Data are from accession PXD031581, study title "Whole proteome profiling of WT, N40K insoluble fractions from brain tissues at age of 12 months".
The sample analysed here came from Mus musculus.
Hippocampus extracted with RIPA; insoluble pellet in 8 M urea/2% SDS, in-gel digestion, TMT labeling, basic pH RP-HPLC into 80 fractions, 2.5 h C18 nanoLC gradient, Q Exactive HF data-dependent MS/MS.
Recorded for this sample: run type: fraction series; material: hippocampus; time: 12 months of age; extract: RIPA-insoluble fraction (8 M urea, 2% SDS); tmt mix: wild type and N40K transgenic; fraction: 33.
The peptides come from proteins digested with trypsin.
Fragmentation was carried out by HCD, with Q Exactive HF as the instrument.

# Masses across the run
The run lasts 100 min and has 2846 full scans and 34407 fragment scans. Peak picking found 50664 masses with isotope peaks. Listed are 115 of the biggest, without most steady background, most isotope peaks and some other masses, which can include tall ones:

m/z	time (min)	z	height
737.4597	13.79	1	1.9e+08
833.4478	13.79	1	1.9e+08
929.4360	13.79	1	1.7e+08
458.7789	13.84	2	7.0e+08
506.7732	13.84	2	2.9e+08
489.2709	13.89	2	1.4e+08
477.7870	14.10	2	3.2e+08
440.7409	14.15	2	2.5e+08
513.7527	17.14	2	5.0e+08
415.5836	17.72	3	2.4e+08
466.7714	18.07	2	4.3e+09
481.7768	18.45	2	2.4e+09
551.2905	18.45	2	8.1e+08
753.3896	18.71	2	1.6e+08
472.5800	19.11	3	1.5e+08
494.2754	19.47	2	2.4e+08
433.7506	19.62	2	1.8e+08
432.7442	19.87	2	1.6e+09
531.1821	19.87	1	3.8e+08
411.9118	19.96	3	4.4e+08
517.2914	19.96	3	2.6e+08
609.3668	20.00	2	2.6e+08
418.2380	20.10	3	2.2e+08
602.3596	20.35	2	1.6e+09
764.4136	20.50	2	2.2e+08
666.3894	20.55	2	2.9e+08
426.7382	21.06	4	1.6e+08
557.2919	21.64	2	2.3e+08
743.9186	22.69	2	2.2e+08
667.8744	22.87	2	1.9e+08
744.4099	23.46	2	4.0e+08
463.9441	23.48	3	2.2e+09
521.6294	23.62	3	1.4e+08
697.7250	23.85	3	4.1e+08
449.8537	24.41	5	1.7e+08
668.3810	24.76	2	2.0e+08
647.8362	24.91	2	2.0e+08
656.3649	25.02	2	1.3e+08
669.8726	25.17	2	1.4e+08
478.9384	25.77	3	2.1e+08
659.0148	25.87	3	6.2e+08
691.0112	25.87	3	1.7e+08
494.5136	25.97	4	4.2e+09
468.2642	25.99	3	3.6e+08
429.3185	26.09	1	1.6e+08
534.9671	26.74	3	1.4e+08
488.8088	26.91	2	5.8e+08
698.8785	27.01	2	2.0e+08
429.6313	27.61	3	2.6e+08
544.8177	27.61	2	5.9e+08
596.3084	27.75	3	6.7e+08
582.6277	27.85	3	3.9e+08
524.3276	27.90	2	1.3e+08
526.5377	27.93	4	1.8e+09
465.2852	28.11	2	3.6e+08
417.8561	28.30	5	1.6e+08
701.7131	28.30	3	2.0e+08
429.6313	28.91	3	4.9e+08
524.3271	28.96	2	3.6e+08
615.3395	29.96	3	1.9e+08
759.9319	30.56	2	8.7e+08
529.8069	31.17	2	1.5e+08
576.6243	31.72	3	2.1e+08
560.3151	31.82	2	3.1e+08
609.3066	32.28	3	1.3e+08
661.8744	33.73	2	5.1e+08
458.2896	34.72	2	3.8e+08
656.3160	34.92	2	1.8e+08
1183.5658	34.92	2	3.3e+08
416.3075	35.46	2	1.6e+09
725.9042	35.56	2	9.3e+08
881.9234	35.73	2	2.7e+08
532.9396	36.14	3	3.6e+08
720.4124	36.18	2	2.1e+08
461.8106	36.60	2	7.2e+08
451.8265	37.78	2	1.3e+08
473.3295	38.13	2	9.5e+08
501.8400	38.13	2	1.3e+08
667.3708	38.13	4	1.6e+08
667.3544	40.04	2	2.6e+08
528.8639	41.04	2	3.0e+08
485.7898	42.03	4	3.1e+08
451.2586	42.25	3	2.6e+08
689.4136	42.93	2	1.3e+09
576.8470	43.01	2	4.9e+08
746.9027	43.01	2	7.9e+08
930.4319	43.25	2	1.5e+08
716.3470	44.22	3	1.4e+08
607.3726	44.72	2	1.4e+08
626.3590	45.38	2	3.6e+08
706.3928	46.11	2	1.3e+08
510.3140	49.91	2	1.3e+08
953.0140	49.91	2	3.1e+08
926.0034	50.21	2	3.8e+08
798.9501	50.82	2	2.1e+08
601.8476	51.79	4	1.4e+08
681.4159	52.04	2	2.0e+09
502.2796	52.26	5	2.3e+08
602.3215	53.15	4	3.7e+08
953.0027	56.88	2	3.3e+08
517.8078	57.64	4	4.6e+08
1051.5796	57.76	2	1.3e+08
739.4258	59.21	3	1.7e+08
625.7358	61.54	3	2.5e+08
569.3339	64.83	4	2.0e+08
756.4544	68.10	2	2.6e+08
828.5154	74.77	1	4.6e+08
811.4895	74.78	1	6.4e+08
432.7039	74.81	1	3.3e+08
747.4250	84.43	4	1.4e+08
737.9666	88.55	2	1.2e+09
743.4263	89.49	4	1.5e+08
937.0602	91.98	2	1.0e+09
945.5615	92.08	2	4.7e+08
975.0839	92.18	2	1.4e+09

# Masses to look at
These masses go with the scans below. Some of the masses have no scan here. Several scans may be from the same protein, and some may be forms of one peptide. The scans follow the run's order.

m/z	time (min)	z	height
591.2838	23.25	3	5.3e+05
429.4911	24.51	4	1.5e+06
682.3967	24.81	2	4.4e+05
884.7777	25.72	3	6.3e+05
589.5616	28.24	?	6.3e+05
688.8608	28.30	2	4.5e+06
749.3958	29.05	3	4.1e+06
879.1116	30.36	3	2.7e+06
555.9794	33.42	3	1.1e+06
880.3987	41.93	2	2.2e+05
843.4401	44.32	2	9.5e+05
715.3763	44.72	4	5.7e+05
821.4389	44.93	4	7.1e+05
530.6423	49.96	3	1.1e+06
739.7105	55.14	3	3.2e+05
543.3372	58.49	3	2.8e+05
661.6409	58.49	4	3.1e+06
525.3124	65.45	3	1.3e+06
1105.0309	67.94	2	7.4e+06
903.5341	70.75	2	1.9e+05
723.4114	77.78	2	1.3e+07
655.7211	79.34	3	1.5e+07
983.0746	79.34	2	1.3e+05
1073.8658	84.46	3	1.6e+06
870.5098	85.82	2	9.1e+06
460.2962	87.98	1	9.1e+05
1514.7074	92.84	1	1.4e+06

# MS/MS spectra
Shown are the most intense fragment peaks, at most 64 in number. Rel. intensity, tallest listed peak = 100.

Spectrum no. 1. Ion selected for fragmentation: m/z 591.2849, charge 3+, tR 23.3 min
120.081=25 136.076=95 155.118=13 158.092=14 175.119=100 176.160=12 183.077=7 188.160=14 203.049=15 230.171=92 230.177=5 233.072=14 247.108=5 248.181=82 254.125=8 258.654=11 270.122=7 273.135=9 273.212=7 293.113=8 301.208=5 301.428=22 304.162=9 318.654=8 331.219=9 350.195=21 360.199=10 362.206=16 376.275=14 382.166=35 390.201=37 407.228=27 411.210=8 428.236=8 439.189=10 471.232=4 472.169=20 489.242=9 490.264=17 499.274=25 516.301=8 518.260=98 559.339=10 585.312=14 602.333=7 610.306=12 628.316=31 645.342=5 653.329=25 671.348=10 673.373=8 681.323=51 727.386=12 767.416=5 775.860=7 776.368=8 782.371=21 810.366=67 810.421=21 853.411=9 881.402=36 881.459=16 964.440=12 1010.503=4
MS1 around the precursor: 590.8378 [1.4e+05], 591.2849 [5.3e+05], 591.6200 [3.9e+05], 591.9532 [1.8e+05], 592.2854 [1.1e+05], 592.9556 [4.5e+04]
Peak assignments: Imm-Y 136.076, y1-NH3 158.092, y1 175.119, whole tag 230.171, y4++ 258.654, int(YE) 293.113, y2 331.219, a1 362.206, b1 390.201, y3-NH3 428.236, int(EANR) 471.232, a2 490.264, y4-NH3 499.274, y4 516.301, b2 518.260, y5-NH3 628.316, y5 645.342, a3 653.329, b3 681.323, y6-NH3 727.386, a4 782.371, b4 810.366, a5 853.411, b5 881.402, b6-CH4SO 964.440
Possible identities: {"(+229.16)-C(+57.02)QYEAM(+15.99)VEANRR": "99%"}

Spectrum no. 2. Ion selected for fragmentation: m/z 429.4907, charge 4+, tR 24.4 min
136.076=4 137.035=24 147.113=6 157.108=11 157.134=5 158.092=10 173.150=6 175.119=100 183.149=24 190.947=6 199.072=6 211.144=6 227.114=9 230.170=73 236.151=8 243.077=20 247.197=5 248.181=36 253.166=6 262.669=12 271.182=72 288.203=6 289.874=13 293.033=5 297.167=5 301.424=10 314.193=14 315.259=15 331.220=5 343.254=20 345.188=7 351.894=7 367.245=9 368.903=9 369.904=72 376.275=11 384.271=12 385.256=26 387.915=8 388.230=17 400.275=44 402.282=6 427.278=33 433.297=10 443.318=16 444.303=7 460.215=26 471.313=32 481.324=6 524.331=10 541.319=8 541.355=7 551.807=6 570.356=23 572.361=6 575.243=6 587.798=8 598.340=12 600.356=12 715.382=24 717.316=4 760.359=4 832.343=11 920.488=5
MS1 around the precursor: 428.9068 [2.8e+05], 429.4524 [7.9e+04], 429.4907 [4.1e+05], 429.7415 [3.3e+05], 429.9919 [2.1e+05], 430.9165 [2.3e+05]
Peak assignments: y1-H2O 157.108, y1-NH3 158.092, y1 175.119, int(PI-CO) 183.149, int(PI) 211.144, whole tag 230.170, y4-NH3++ 262.669, y4++ 271.182, y2-NH3 314.193, a1 315.259, y2 331.220, b1 343.254, int(TSR) 345.188, int(PIR) 367.245, b2 400.275, y3-NH3 427.278, a3 443.318, y3 444.303, int(DTSR) 460.215, b3 471.313, y4-NH3 524.331, y4 541.355, a4 572.361, b9++ 587.798, b4 600.356, b5 715.382
Possible identities: {"(+229.16)-LGAEDTSRDPIRR": "99%"}
Protein: Multimerin-2 (Mmrn2, A6H6E2)

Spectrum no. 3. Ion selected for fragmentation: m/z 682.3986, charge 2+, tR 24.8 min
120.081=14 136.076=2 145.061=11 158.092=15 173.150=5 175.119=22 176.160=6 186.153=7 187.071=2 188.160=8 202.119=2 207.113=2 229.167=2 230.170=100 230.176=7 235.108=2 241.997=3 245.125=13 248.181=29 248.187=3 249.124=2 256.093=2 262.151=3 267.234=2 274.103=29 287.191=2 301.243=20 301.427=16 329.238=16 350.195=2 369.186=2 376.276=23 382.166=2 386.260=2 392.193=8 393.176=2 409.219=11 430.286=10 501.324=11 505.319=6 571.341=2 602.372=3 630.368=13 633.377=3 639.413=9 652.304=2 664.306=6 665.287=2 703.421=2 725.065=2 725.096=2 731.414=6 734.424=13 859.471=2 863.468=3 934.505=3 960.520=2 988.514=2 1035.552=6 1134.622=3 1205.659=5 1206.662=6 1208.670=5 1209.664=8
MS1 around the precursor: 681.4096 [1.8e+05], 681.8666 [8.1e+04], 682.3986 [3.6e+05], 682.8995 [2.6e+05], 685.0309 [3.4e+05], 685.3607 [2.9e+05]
Peak assignments: whole tag 230.170, a1 301.243, b1 329.238, y1 376.276, b2 430.286, b3 501.324, y2 505.319, a4 602.372, b4 630.368, y3 633.377, a5 703.421, b5 731.414, y4 734.424, b6 859.471, y5 863.468, y6 934.505, a7 960.520, b7 988.514, y7 1035.552
Possible identities: {"(+229.16)-VTAETQEK(+229.16)": "99%"}
Protein: Golgin subfamily A member 1 (Golga1, Q9CW79)

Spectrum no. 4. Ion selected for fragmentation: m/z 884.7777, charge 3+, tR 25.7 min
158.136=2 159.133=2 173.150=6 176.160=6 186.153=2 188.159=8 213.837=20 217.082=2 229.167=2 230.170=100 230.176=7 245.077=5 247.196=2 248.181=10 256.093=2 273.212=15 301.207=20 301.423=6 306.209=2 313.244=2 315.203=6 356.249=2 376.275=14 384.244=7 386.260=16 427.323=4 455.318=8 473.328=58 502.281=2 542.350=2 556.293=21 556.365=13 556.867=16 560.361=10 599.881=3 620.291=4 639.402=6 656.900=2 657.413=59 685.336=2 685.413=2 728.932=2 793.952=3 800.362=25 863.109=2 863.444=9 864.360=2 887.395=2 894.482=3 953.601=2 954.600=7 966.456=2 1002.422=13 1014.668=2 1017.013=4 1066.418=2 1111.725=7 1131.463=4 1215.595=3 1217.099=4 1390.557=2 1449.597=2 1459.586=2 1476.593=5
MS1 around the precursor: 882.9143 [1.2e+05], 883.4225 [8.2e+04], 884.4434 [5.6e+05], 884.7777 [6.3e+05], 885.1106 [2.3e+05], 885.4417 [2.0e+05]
Peak assignments: whole tag 230.170, a1 273.212, b1 301.207, y1 376.275, b2-CH4SO 384.244, y2-H2O 455.318, y2 473.328, y3-H2O 542.350, b4-CH4SO 556.293, y6++ 556.365, y6++ 13C 556.867, y3 560.361, y7++ 599.881, b4 620.291, y4-H2O 639.402, y9++ 656.900, y4 657.413, b5-CH4SO 685.336, y10++ 685.413, y11++ 728.932, b6-CH4SO 800.362, prec-CH4SO+++ 863.109, prec-CH4SO+++ 13C 863.444, b6 864.360, b7-CH4SO 887.395, y14++ 894.482, b8-CH4SO 1002.422, y5 1014.668, b8 1066.418, y6 1111.725, b9-CH4SO 1131.463, b14-CH4SO 1476.593
Possible identities: {"(+229.16)-AM(+15.99)GDEDSDESGGGSPK(+229.16)PSPK(+229.16) at M+1": "99%"}
Protein: Disks large-associated protein 4 (Dlgap4, B1AZP2)

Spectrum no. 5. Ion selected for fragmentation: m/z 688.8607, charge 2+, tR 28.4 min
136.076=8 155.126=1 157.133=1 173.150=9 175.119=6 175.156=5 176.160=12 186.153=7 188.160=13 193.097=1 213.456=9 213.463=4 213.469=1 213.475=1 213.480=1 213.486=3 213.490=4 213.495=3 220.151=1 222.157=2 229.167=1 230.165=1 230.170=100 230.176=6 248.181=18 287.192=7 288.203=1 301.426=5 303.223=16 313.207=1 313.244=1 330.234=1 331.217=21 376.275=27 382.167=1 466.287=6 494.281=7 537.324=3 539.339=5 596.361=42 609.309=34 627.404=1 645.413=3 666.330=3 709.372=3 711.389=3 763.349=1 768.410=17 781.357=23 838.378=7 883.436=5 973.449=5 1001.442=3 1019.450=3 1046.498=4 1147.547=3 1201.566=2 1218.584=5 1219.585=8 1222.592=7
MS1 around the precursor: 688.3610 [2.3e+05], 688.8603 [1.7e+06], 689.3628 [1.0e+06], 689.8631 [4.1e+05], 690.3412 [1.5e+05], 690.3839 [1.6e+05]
Peak assignments: Imm-Y 136.076, whole tag 230.170, a1 303.223, b1 331.217, y1 376.275, a2 466.287, b2 494.281, y2 539.339, y3 596.361, b3 609.309, b4 666.330, y4 711.389, b5-H2O 763.349, y5 768.410, b5 781.357, b6 838.378, y6 883.436, a7 973.449, b7 1001.442, y7 1046.498
Possible identities: {"(+229.16)-TYDGDGYK(+229.16)": "99%"}
Protein: Diphosphoinositol polyphosphate phosphohydrolase 1 (Nudt3, Q9JI46)

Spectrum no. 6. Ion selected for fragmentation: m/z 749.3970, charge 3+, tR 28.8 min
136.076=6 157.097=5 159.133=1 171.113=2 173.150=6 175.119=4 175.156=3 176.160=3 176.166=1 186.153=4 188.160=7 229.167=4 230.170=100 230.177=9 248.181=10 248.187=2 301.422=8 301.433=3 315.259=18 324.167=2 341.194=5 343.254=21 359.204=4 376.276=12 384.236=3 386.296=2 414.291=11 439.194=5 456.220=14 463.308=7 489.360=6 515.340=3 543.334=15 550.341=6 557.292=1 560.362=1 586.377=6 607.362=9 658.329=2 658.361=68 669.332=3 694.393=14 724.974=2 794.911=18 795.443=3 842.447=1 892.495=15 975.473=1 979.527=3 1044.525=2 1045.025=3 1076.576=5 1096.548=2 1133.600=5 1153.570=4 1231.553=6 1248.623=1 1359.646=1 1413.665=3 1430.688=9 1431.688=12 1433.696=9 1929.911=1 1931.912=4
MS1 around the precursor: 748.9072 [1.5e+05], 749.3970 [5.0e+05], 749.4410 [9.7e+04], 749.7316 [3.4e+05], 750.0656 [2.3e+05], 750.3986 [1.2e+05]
Peak assignments: whole tag 230.170, a1 315.259, int(PSR) 341.194, b1 343.254, y1 376.276, a2 386.296, b2 414.291, int(DPSR) 456.220, y2 463.308, a3 515.340, b3 543.334, y3 550.341, b8++ 557.292, y4 607.362, b4 658.361, b11-NH3++ 669.332, y5 694.393, y14++ 794.911, y6 795.443, b6 842.447, y7 892.495, y8 979.527, y9 1076.576, b8-NH3 1096.548, y10 1133.600, b9-NH3 1153.570, y11 1248.623
Possible identities: {"(+229.16)-IAEDPSRDGPSPTSGSSK(+229.16)": "99%"}
Protein: Ryanodine receptor 2 (Ryr2, E9Q401)

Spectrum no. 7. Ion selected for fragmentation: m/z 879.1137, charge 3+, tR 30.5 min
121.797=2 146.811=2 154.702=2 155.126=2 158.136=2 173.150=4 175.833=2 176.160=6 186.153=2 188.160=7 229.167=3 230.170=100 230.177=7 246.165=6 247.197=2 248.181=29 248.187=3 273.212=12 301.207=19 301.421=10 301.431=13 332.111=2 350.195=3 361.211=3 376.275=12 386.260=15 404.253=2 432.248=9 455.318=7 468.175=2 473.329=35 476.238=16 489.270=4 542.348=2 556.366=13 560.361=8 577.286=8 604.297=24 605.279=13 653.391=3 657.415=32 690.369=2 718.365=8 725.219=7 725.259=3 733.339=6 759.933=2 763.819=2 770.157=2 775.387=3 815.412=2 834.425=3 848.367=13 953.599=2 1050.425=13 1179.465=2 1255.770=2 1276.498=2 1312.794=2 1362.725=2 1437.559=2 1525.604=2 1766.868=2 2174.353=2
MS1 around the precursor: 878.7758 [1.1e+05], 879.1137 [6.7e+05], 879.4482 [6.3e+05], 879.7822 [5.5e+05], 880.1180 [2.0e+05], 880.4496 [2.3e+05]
Peak assignments: whole tag 230.170, a1 273.212, b1 301.207, int(EDS) 332.111, y1 376.275, a2 404.253, b2 432.248, y2-H2O 455.318, y2 473.329, b3 489.270, y3-H2O 542.348, y6++ 556.366, y3 560.361, b4 604.297, y4 657.415, b5 733.339, b6 848.367, b8 1050.425, b9 1179.465, y8 1255.770, y9 1312.794, b13 1437.559
Possible identities: {"(+229.16)-AMGDEDSDESGGGSPK(+229.16)PSPK(+229.16)": "99%"}
Protein: Disks large-associated protein 4 (Dlgap4, B1AZP2)

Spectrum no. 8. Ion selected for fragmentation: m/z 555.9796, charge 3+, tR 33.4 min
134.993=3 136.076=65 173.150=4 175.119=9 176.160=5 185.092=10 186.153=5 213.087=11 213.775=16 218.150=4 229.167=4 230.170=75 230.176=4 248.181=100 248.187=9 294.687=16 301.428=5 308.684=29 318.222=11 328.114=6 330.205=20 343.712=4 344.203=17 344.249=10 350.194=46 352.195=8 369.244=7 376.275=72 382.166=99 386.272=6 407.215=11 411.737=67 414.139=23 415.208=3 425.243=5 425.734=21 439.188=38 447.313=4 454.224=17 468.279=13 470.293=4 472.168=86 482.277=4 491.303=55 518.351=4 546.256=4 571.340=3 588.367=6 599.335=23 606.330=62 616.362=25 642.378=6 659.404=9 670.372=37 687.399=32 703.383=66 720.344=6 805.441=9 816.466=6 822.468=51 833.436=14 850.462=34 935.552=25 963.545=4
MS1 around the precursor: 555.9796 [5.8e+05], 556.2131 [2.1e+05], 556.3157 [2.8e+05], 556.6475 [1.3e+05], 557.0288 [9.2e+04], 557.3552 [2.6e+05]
Peak assignments: Imm-Y 136.076, int(PD-CO) 185.092, int(PD) 213.087, whole tag 230.170, b3++ 308.684, int(PDD) 328.114, b4++ 344.203, y4++ 352.195, y1 376.275, b1 386.272, b5++ 425.734, b2-NH3 470.293, b6++ 482.277, y2 491.303, a3 588.367, b3-NH3 599.335, y3 606.330, b3 616.362, a4 659.404, b4-NH3 670.372, b4 687.399, y4 703.383, y5 816.466, a5 822.468, b5-NH3 833.436, b5 850.462, a6 935.552, b6 963.545
Possible identities: {"(+229.16)-RTEAYLPDDK(+229.16)": "99%"}
Protein: Protein transport protein Sec16A (Sec16a, E9QAT4)

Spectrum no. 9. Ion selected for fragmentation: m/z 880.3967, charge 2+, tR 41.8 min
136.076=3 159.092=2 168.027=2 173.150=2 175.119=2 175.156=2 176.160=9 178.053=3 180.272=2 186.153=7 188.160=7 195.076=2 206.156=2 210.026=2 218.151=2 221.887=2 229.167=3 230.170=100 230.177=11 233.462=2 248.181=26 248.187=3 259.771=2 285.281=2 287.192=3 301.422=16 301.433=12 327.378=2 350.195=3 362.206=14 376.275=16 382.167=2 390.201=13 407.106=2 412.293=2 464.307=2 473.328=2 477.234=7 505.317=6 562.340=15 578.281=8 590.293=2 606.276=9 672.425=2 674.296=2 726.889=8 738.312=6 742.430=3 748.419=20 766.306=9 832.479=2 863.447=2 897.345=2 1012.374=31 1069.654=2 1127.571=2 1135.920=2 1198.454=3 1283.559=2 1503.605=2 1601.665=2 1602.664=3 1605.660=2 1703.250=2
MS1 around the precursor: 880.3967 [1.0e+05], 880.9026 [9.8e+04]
Peak assignments: Imm-W 159.092, whole tag 230.170, a1 362.206, y1 376.275, b1 390.201, int(C(+57.02)MD) 407.106, b2 477.234, y2 505.317, y3 562.340, a3 578.281, b3 606.276, a4 738.312, y4 748.419, b4 766.306, y5 863.447, b5 897.345, b6 1012.374, b7 1198.454, y8 1283.559
Possible identities: {"(+229.16)-C(+57.02)SEC(+57.02)MDWGEK(+229.16)": "99%"}
Protein: Transmembrane protein 50A (Tmem50a, Q9CXL1)

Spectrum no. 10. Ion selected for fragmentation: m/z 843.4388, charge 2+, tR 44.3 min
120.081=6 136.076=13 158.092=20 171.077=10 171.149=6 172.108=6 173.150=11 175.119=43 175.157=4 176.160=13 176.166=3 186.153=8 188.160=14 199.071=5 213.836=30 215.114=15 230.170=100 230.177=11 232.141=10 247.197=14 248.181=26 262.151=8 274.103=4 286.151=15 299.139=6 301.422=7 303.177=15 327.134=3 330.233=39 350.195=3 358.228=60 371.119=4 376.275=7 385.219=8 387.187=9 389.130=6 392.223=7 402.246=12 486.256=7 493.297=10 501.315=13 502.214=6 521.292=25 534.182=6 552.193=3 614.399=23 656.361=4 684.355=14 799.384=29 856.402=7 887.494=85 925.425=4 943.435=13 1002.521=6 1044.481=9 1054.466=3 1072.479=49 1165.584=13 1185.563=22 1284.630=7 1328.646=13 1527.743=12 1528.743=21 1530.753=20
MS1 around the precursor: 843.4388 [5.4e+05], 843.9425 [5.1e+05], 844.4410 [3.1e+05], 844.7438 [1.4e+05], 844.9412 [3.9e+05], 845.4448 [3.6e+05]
Peak assignments: Imm-Y 136.076, y1-NH3 158.092, y1 175.119, y2-NH3 215.114, whole tag 230.170, y2 232.141, int(GSE) 274.103, y3-NH3 286.151, int(YY-CO) 299.139, y3 303.177, int(YY) 327.134, a1 330.233, b1 358.228, y4-NH3 385.219, int(GSEI) 387.187, int(DGSE) 389.130, y4 402.246, a2 493.297, y5 501.315, b2 521.292, y6 614.399, a3 656.361, b3 684.355, b4 799.384, b5 856.402, y9 887.494, b6-H2O 925.425, b6 943.435, y10 1002.521, a7 1044.481, b7-H2O 1054.466, b7 1072.479, y11 1165.584, b8 1185.563, b9 1284.630, y12 1328.646
Possible identities: {"(+229.16)-QYYDGSEIVVAGR": "99%"}
Protein: Inter-alpha-trypsin inhibitor heavy chain H1 (Itih1, Q61702)

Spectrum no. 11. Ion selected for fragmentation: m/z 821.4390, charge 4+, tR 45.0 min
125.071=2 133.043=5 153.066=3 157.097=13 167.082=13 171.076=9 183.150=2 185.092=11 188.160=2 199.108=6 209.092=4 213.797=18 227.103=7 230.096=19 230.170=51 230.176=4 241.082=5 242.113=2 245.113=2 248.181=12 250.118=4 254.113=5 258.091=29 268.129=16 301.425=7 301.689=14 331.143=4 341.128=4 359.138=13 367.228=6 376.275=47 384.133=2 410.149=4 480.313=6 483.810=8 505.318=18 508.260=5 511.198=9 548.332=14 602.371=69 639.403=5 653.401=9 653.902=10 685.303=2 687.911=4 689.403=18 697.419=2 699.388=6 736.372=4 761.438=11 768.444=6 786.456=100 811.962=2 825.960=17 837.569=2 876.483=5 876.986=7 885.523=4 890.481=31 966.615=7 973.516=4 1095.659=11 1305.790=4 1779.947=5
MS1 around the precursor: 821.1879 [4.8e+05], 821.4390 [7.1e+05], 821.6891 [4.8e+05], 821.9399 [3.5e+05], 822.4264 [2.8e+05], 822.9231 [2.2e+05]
Peak assignments: Imm-C(cam) 133.043, int(PS-CO) 157.097, int(PS-H2O) 167.082, int(PS) 185.092, int(EP-CO) 199.108, int(EP-H2O) 209.092, int(EP) 227.103, int(PC(+57.02)-CO) 230.096, whole tag 230.170, int(PC(+57.02)) 258.091, y3++ 301.689, int(PC(+57.02)T-H2O) 341.128, int(PC(+57.02)T) 359.138, b1 367.228, y1 376.275, b2 480.313, b4++ 483.810, y2 505.318, b5++ 548.332, y3 602.371, b7++ 653.401, b7++ 13C 653.902, int(PLSEEE) 685.303, b8-H2O++ 687.911, y4 689.403, b9++ 761.438, y5-H2O 768.444, y5 786.456, b10++ 825.960, b3 837.569, y6 885.523, b11++ 890.481, b4 966.615, b5 1095.659, b7 1305.790, b11 1779.947
Possible identities: {"(+229.16)-HIK(+229.16)EEPLSEEEPC(+57.02)TSTAVPSPEK(+229.16) at M+1": "99%"}
Protein: Nucleolar protein 58 (Nop58, Q6DFW4)

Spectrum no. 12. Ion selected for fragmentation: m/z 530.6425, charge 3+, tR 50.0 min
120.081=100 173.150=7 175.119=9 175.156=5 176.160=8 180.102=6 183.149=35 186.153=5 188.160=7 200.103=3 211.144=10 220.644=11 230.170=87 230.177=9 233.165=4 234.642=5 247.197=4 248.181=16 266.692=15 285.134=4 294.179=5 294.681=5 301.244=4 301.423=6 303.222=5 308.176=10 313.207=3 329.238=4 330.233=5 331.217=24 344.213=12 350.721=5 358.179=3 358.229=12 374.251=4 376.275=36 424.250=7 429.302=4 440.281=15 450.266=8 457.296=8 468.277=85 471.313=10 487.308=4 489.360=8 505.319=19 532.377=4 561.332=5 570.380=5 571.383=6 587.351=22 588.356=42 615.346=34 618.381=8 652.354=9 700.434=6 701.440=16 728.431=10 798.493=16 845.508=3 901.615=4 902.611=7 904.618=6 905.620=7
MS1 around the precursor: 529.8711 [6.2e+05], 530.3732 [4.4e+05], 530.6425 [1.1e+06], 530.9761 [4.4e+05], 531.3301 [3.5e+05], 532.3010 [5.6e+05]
Peak assignments: Imm-F 120.081, int(LP-CO) 183.149, int(LP) 211.144, whole tag 230.170, b2++ 234.642, int(HF) 285.134, a1 303.222, b3++ 308.176, b1 331.217, int(PLM(+15.99)) 358.179, y1 376.275, a2 440.281, b2-H2O 450.266, b2 468.277, y2-H2O 487.308, y2 505.319, a3 587.351, y3-CH4SO 588.356, b3 615.346, y3 652.354, a4 700.434, y4-CH4SO 701.440, b4 728.431, y5-CH4SO 798.493
Possible identities: {"(+229.16)-THFLPLM(+15.99)EK(+229.16)": "99%"}
Protein: Ryanodine receptor 2 (Ryr2, E9Q401)

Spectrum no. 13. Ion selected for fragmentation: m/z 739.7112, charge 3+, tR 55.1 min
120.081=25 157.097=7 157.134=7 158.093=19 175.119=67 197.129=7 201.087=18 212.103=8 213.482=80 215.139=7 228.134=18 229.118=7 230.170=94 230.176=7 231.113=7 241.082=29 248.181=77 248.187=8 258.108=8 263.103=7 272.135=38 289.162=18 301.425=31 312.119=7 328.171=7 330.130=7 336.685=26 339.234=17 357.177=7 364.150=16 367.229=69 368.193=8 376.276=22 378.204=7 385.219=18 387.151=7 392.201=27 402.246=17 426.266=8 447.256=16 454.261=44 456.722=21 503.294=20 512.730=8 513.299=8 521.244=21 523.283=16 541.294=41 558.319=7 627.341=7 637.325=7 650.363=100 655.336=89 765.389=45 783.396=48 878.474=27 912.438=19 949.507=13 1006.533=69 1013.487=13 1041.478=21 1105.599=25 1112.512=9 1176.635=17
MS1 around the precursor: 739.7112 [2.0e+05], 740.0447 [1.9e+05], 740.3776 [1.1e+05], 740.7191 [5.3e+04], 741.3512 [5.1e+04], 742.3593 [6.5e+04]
Peak assignments: Imm-F 120.081, int(VG) 157.097, y1-NH3 158.093, y1 175.119, int(TL-H2O) 197.129, int(EA) 201.087, int(TL) 215.139, int(LN) 228.134, int(LD) 229.118, whole tag 230.170, int(QE) 258.108, int(DF) 263.103, y2-NH3 272.135, y2 289.162, int(EEA-H2O) 312.119, b4++ 328.171, int(EEA) 330.130, a1 339.234, int(EAVG) 357.177, int(DFT) 364.150, b1 367.229, y3-NH3 385.219, int(QEE) 387.151, b5++ 392.201, y3 402.246, a2 426.266, b2 454.261, b6++ 456.722, y4 503.294, b7-NH3++ 512.730, a3 513.299, b7++ 521.244, b3-H2O 523.283, b3 541.294, a4 627.341, b4-H2O 637.325, y5 650.363, b4 655.336, y6 765.389, b5 783.396, y7 878.474, b6 912.438, y8 949.507, y9 1006.533, b17-NH3++ 1013.487, b7 1041.478, y10 1105.599, b8 1112.512, y11 1176.635
Possible identities: {"(+229.16)-HSSNQEEAVGALDFTLNR": "99%"}
Protein: Protein transport protein Sec16A (Sec16a, E9QAT4)

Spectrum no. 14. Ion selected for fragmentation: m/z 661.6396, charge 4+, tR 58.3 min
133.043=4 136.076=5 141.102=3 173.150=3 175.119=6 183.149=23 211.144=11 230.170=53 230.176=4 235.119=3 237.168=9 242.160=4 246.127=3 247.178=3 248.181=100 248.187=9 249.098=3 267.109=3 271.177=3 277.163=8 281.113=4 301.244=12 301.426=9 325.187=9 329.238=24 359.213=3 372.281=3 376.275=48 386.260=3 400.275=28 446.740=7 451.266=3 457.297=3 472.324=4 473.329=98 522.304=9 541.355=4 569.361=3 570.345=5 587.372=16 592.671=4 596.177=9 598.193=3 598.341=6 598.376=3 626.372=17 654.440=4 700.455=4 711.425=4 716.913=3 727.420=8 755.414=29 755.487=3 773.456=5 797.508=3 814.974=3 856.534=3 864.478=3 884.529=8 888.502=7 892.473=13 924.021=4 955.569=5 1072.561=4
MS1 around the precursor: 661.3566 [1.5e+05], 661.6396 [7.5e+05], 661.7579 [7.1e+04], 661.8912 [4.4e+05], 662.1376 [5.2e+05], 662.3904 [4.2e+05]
Peak assignments: no assignments
Possible identities: unidentified

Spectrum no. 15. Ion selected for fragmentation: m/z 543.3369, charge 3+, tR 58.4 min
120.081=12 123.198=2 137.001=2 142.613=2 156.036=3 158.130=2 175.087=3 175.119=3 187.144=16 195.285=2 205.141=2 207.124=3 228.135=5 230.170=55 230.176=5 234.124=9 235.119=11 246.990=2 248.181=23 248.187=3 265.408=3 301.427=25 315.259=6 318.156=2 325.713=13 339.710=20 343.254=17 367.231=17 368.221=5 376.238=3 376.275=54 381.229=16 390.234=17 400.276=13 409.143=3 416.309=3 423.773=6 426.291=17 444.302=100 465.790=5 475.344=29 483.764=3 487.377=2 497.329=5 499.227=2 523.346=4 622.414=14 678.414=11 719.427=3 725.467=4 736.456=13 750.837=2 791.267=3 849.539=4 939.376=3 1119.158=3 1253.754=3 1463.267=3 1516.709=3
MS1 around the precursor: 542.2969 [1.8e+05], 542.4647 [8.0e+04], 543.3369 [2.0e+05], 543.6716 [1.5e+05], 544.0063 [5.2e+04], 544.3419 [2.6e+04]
Peak assignments: Imm-F 120.081, int(PH-CO) 207.124, int(LN) 228.135, whole tag 230.170, int(PH) 235.119, a1 315.259, b4++ 339.710, b1 343.254, y1 376.275, b5-H2O++ 381.229, b5++ 390.234, a2 416.309, b2-H2O 426.291, b2 444.302, y2 475.344, b3-H2O 523.346, y3 622.414, b4 678.414, y4-NH3 719.427, y4 736.456, y5 849.539
Possible identities: {"(+229.16)-ITPHTLNFVK(+229.16)": "99%"}
Protein: Transformation/transcription domain-associated protein (Trrap, A0A1D5RLL4)

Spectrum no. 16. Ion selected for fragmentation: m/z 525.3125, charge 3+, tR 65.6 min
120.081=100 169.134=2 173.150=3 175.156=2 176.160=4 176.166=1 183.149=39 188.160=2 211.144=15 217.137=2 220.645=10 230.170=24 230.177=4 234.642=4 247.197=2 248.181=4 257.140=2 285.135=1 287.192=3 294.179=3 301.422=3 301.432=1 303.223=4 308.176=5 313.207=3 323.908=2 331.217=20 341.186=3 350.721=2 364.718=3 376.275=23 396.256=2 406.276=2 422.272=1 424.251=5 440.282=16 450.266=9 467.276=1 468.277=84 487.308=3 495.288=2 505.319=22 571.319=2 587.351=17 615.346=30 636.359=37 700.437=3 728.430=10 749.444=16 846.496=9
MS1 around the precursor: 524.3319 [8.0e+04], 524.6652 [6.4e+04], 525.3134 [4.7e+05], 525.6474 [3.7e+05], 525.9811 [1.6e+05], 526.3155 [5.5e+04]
Relative to scan 12, this peptide measures about 15.99 Da lighter. Recurring here: that scan's b1, b2, b2++, b3, b3++, b4, y1 and y2. Shifted by that mass: that scan's y3 to 636.359.
Peak assignments: Imm-F 120.081, int(LP-CO) 183.149, int(LP) 211.144, whole tag 230.170, b2++ 234.642, int(HF-CO) 257.140, int(HF) 285.135, a1 303.223, b3++ 308.176, b1 331.217, b4++ 364.718, y1 376.275, a2 440.282, b2-H2O 450.266, b2 468.277, y2-H2O 487.308, y2 505.319, a3 587.351, b3 615.346, y3 636.359, a4 700.437, b4 728.430, y4 749.444, y5 846.496
Possible identities: {"(+229.16)-THFLPLMEK(+229.16)": "99%"}
Protein: Ryanodine receptor 2 (Ryr2, E9Q401)

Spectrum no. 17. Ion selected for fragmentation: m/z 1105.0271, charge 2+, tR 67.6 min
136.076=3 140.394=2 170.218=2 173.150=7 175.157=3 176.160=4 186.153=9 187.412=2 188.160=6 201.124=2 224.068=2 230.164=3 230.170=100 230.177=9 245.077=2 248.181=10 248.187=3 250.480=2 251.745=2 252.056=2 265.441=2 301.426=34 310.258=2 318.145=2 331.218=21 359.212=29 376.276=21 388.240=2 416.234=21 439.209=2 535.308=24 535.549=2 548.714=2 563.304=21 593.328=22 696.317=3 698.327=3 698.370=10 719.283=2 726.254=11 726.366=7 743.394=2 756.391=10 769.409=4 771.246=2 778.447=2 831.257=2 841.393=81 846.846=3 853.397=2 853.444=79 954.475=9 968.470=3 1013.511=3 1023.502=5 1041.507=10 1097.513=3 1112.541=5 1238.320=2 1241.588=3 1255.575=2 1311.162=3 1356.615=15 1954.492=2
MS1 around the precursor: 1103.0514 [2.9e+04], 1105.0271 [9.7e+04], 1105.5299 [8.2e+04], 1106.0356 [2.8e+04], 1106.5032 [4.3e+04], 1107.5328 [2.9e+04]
Peak assignments: Imm-Y 136.076, int(LS) 201.124, whole tag 230.170, int(ED) 245.077, int(PYG) 318.145, a1 331.218, b1 359.212, y1 376.276, a2 388.240, b2 416.234, a3 535.308, b3 563.304, y3 593.328, a4 698.370, b4 726.366, y4 756.391, b5 841.393, y5 853.444, b6 954.475, y6 968.470, a7 1013.511, b7-H2O 1023.502, b7 1041.507, y7 1097.513, b8 1112.541, b9 1241.588, y9 1255.575, b10 1356.615
Possible identities: {"(+229.16)-EGFYDLSAEDPYGC(+57.02)K(+229.16)": "99%"}
Protein: Laminin subunit beta-1 (Lamb1, P02469)

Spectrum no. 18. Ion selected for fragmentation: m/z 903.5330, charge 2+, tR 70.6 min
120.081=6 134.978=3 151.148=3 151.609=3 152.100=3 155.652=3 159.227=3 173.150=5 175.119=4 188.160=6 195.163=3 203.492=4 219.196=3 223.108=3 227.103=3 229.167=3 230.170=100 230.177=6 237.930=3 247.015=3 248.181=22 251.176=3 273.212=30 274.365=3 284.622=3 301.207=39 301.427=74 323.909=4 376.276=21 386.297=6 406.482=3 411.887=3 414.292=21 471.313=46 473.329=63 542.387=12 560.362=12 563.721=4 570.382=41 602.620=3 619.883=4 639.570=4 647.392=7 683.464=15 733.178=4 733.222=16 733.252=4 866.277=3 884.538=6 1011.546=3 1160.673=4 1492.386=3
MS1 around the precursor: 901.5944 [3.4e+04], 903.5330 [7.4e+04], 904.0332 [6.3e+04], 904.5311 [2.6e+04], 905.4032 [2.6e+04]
Peak assignments: Imm-F 120.081, whole tag 230.170, a1 273.212, b1 301.207, y1 376.276, a2 386.297, b2 414.292, b3 471.313, y2 473.329, a4 542.387, y3 560.362, b4 570.382, y4 647.392, b5 683.464, b7 884.538
Possible identities: {"(+229.16)-ALGVISNFQSSPK(+229.16)": "99%"}
Protein: Transmembrane and coiled-coil domains protein 1 (Tmcc1, Q69ZZ6)

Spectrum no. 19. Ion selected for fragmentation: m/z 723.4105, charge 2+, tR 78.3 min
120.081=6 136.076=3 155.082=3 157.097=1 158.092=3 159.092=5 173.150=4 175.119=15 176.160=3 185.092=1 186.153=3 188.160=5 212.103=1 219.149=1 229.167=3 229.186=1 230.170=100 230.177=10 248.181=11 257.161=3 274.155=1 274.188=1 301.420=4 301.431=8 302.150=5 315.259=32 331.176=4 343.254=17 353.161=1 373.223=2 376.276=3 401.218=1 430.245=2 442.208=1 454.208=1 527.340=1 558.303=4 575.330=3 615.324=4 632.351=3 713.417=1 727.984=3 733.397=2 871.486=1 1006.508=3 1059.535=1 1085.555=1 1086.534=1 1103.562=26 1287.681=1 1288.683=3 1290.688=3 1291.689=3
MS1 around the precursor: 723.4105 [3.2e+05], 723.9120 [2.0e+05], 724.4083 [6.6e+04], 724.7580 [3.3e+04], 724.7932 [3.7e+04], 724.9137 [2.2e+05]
Peak assignments: Imm-F 120.081, y1-NH3 158.092, Imm-W 159.092, y1 175.119, int(GPG) 212.103, whole tag 230.170, y2-NH3 257.161, y2 274.188, int(PGF) 302.150, a1 315.259, b1 343.254, int(PGFV) 401.218, int(WTGP) 442.208, b3 527.340, y5-NH3 558.303, y5 575.330, y6-NH3 615.324, y6 632.351, b4 713.417, y7 733.397, b6 871.486, y9 1006.508, y10-H2O 1085.555, y10-NH3 1086.534, y10 1103.562
Possible identities: {"(+229.16)-IPSWTGPGFVR": "99%"}
Protein: Laminin subunit beta-1 (Lamb1, P02469)

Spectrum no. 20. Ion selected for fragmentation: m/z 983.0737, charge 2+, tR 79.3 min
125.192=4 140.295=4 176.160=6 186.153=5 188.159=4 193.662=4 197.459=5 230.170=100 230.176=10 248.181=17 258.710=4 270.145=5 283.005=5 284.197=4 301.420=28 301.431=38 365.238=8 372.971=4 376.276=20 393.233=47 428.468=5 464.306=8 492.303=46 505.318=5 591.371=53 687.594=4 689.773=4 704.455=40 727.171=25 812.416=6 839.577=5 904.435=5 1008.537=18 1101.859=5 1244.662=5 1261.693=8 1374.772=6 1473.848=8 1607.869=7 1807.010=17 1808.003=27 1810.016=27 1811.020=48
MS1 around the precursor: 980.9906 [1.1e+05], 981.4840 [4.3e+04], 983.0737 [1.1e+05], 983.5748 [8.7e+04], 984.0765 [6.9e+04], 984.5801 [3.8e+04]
Peak assignments: whole tag 230.170, a1 365.238, y1 376.276, b1 393.233, a2 464.306, b2 492.303, y2 505.318, b3 591.371, b4 704.455, y4 812.416, y6 1008.537, y8-NH3 1244.662, y8 1261.693, y9 1374.772, y10 1473.848
Possible identities: {"(+229.16)-YVVLPRPVC(+57.02)FEK(+229.16)": "99%"}
Protein: Laminin subunit beta-1 (Lamb1, P02469)

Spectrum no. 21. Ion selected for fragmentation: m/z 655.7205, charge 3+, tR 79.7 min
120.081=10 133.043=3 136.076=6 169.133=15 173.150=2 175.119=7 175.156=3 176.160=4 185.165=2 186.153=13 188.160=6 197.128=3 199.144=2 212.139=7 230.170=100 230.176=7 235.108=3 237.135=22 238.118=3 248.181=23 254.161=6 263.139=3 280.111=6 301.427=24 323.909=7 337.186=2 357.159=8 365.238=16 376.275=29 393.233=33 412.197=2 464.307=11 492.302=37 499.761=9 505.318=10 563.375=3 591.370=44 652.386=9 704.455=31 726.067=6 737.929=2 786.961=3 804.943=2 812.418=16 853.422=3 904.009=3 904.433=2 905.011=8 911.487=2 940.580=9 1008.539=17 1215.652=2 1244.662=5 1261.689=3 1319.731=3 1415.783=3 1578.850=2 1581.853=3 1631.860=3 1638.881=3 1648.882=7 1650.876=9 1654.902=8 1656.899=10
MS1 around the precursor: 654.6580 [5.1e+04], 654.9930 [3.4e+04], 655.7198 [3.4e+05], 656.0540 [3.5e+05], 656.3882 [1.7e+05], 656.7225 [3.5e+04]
Same neutral mass as scan 20, at another charge and at about the same time. Shared peaks include that scan's b2, b3, b4, y1, y2, y4, y6 and y8.
Peak assignments: Imm-F 120.081, Imm-C(cam) 133.043, Imm-Y 136.076, int(PV-CO) 169.133, int(PV) 197.128, int(VV) 199.144, whole tag 230.170, int(PR) 254.161, int(PVC(+57.02)) 357.159, a1 365.238, y1 376.275, b1 393.233, a2 464.307, b2 492.302, y2 505.318, a3 563.375, b3 591.370, y3 652.386, b4 704.455, y11++ 786.961, y4 812.418, y5 911.487, b6-NH3 940.580, y6 1008.539, y8-NH3 1244.662, y8 1261.689
Possible identities: {"(+229.16)-YVVLPRPVC(+57.02)FEK(+229.16)": "99%"}
Protein: Laminin subunit beta-1 (Lamb1, P02469)

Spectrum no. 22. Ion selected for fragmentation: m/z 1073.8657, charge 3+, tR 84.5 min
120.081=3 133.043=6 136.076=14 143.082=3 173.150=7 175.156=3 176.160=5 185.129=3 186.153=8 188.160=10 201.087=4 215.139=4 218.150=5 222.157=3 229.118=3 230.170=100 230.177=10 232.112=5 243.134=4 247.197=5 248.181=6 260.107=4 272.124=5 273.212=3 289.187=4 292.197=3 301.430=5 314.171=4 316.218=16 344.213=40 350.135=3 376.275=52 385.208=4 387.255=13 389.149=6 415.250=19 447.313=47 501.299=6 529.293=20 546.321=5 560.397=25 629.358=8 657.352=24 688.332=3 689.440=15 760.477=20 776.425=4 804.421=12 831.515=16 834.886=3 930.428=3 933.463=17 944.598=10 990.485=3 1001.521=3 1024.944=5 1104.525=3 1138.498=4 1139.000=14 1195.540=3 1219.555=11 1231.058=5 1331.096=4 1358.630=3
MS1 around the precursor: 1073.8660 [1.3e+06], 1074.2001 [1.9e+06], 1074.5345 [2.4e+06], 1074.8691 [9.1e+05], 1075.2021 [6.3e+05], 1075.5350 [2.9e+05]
Peak assignments: Imm-F 120.081, Imm-C(cam) 133.043, Imm-Y 136.076, int(AA) 143.082, int(LA) 185.129, int(AE) 201.087, int(EL-CO) 215.139, int(VE) 229.118, whole tag 230.170, int(C(+57.02)V-CO) 232.112, int(EL) 243.134, int(C(+57.02)V) 260.107, int(AAE) 272.124, int(ELA) 314.171, a1 316.218, b1 344.213, int(YEG) 350.135, y1 376.275, int(ELAA) 385.208, a2 387.255, int(C(+57.02)VE) 389.149, b2 415.250, y2 447.313, a3 501.299, b3 529.293, y3 560.397, a4 629.358, b4 657.352, b10++ 688.332, y4 689.440, y5 760.477, a5 776.425, b5 804.421, y6 831.515, b6 933.463, y7 944.598, b7 990.485, b8 1104.525, b17++ 1138.498, b9 1219.555, b10-NH3 1358.630
Possible identities: {"(+229.16)-NANQFEGNDRYEGYC(+57.02)VELAAEIAK(+229.16)": "99%"}
Protein: Glutamate receptor 1 (Gria1, P23818)

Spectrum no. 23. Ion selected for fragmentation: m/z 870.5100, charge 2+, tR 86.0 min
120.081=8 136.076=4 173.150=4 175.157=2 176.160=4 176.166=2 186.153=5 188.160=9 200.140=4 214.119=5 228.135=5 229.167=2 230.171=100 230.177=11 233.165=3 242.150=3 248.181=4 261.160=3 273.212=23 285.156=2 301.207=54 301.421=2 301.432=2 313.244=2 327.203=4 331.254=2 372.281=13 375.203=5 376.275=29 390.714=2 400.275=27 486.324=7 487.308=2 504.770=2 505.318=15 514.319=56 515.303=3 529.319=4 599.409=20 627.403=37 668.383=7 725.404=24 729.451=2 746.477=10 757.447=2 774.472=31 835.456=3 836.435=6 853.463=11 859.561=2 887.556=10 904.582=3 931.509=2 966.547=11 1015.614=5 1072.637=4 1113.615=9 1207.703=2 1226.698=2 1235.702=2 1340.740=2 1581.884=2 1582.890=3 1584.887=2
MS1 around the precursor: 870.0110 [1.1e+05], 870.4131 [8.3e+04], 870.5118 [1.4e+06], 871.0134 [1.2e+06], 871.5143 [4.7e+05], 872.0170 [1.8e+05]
Peak assignments: Imm-F 120.081, Imm-Y 136.076, int(NL-CO) 200.140, int(VN) 214.119, int(NL) 228.135, whole tag 230.171, int(LF-CO) 233.165, int(LQ) 242.150, int(LF) 261.160, a1 273.212, b1 301.207, int(VNL) 327.203, a2 372.281, int(NLF) 375.203, y1 376.275, b2 400.275, a3 486.324, y2-H2O 487.308, y2 505.318, b3 514.319, a4 599.409, b4 627.403, y3 668.383, y4 725.404, a5 746.477, b5-NH3 757.447, b5 774.472, y5-H2O 835.456, y5-NH3 836.435, y5 853.463, a6 859.561, b6 887.556, y6 966.547, b7 1015.614, b8 1072.637, y7 1113.615, a9 1207.703, y8 1226.698, b9 1235.702, y9 1340.740
Possible identities: {"(+229.16)-AVNLFLQGYEK(+229.16)": "99%"}
Protein: Ryanodine receptor 2 (Ryr2, E9Q401)

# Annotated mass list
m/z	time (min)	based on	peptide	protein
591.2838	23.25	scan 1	(+229.16)-C(+57.02)QYEAM(+15.99)VEANRR	-
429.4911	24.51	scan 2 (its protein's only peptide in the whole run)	(+229.16)-LGAEDTSRDPIRR	Mmrn2 (rests on one peptide)
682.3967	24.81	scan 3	(+229.16)-VTAETQEK(+229.16)	Golga1
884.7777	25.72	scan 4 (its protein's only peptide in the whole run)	(+229.16)-AM(+15.99)GDEDSDESGGGSPK(+229.16)PSPK(+229.16) at M+1	Dlgap4 (rests on one peptide)
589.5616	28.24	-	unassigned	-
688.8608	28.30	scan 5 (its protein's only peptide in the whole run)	(+229.16)-TYDGDGYK(+229.16)	Nudt3 (rests on one peptide)
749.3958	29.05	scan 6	(+229.16)-IAEDPSRDGPSPTSGSSK(+229.16)	Ryr2
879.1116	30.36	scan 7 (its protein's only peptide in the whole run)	(+229.16)-AMGDEDSDESGGGSPK(+229.16)PSPK(+229.16)	Dlgap4 (rests on one peptide)
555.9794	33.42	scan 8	(+229.16)-RTEAYLPDDK(+229.16)	Sec16a
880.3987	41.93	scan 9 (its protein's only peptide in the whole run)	(+229.16)-C(+57.02)SEC(+57.02)MDWGEK(+229.16)	Tmem50a (rests on one peptide)
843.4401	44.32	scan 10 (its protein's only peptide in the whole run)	(+229.16)-QYYDGSEIVVAGR	Itih1 (rests on one peptide)
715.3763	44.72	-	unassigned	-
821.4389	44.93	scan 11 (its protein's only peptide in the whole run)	(+229.16)-HIK(+229.16)EEPLSEEEPC(+57.02)TSTAVPSPEK(+229.16) at M+1	Nop58 (rests on one peptide)
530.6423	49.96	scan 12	(+229.16)-THFLPLM(+15.99)EK(+229.16)	Ryr2
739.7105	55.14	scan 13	(+229.16)-HSSNQEEAVGALDFTLNR	Sec16a
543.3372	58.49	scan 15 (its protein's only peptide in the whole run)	(+229.16)-ITPHTLNFVK(+229.16)	Trrap (rests on one peptide)
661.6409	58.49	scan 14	unassigned	-
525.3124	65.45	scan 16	(+229.16)-THFLPLMEK(+229.16)	Ryr2
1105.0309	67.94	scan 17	(+229.16)-EGFYDLSAEDPYGC(+57.02)K(+229.16)	Lamb1
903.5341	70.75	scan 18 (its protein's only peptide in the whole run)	(+229.16)-ALGVISNFQSSPK(+229.16)	Tmcc1 (rests on one peptide)
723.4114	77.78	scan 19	(+229.16)-IPSWTGPGFVR	Lamb1
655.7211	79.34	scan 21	(+229.16)-YVVLPRPVC(+57.02)FEK(+229.16)	Lamb1
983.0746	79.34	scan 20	(+229.16)-YVVLPRPVC(+57.02)FEK(+229.16)	Lamb1
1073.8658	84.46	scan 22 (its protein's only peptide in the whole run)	(+229.16)-NANQFEGNDRYEGYC(+57.02)VELAAEIAK(+229.16)	Gria1 (rests on one peptide)
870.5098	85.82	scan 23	(+229.16)-AVNLFLQGYEK(+229.16)	Ryr2
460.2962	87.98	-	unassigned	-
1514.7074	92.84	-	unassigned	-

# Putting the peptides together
- Scans 6, 12, 16 and 23: 3 peptides of Ryanodine receptor 2 (Ryr2, E9Q401). These scans cover residues 2352-2369, 3316-3324 and 3615-3625 of its 4966 residues.
- Scans 8 and 13: 2 peptides of Protein transport protein Sec16A (Sec16a, E9QAT4). These scans cover residues 1001-1018 and 2138-2147 of its 2357 residues.
- Scans 17, 19, 20 and 21: 3 peptides of Laminin subunit beta-1 (Lamb1, P02469). These scans cover residues 442-456, 580-590 and 663-674 of its 1786 residues.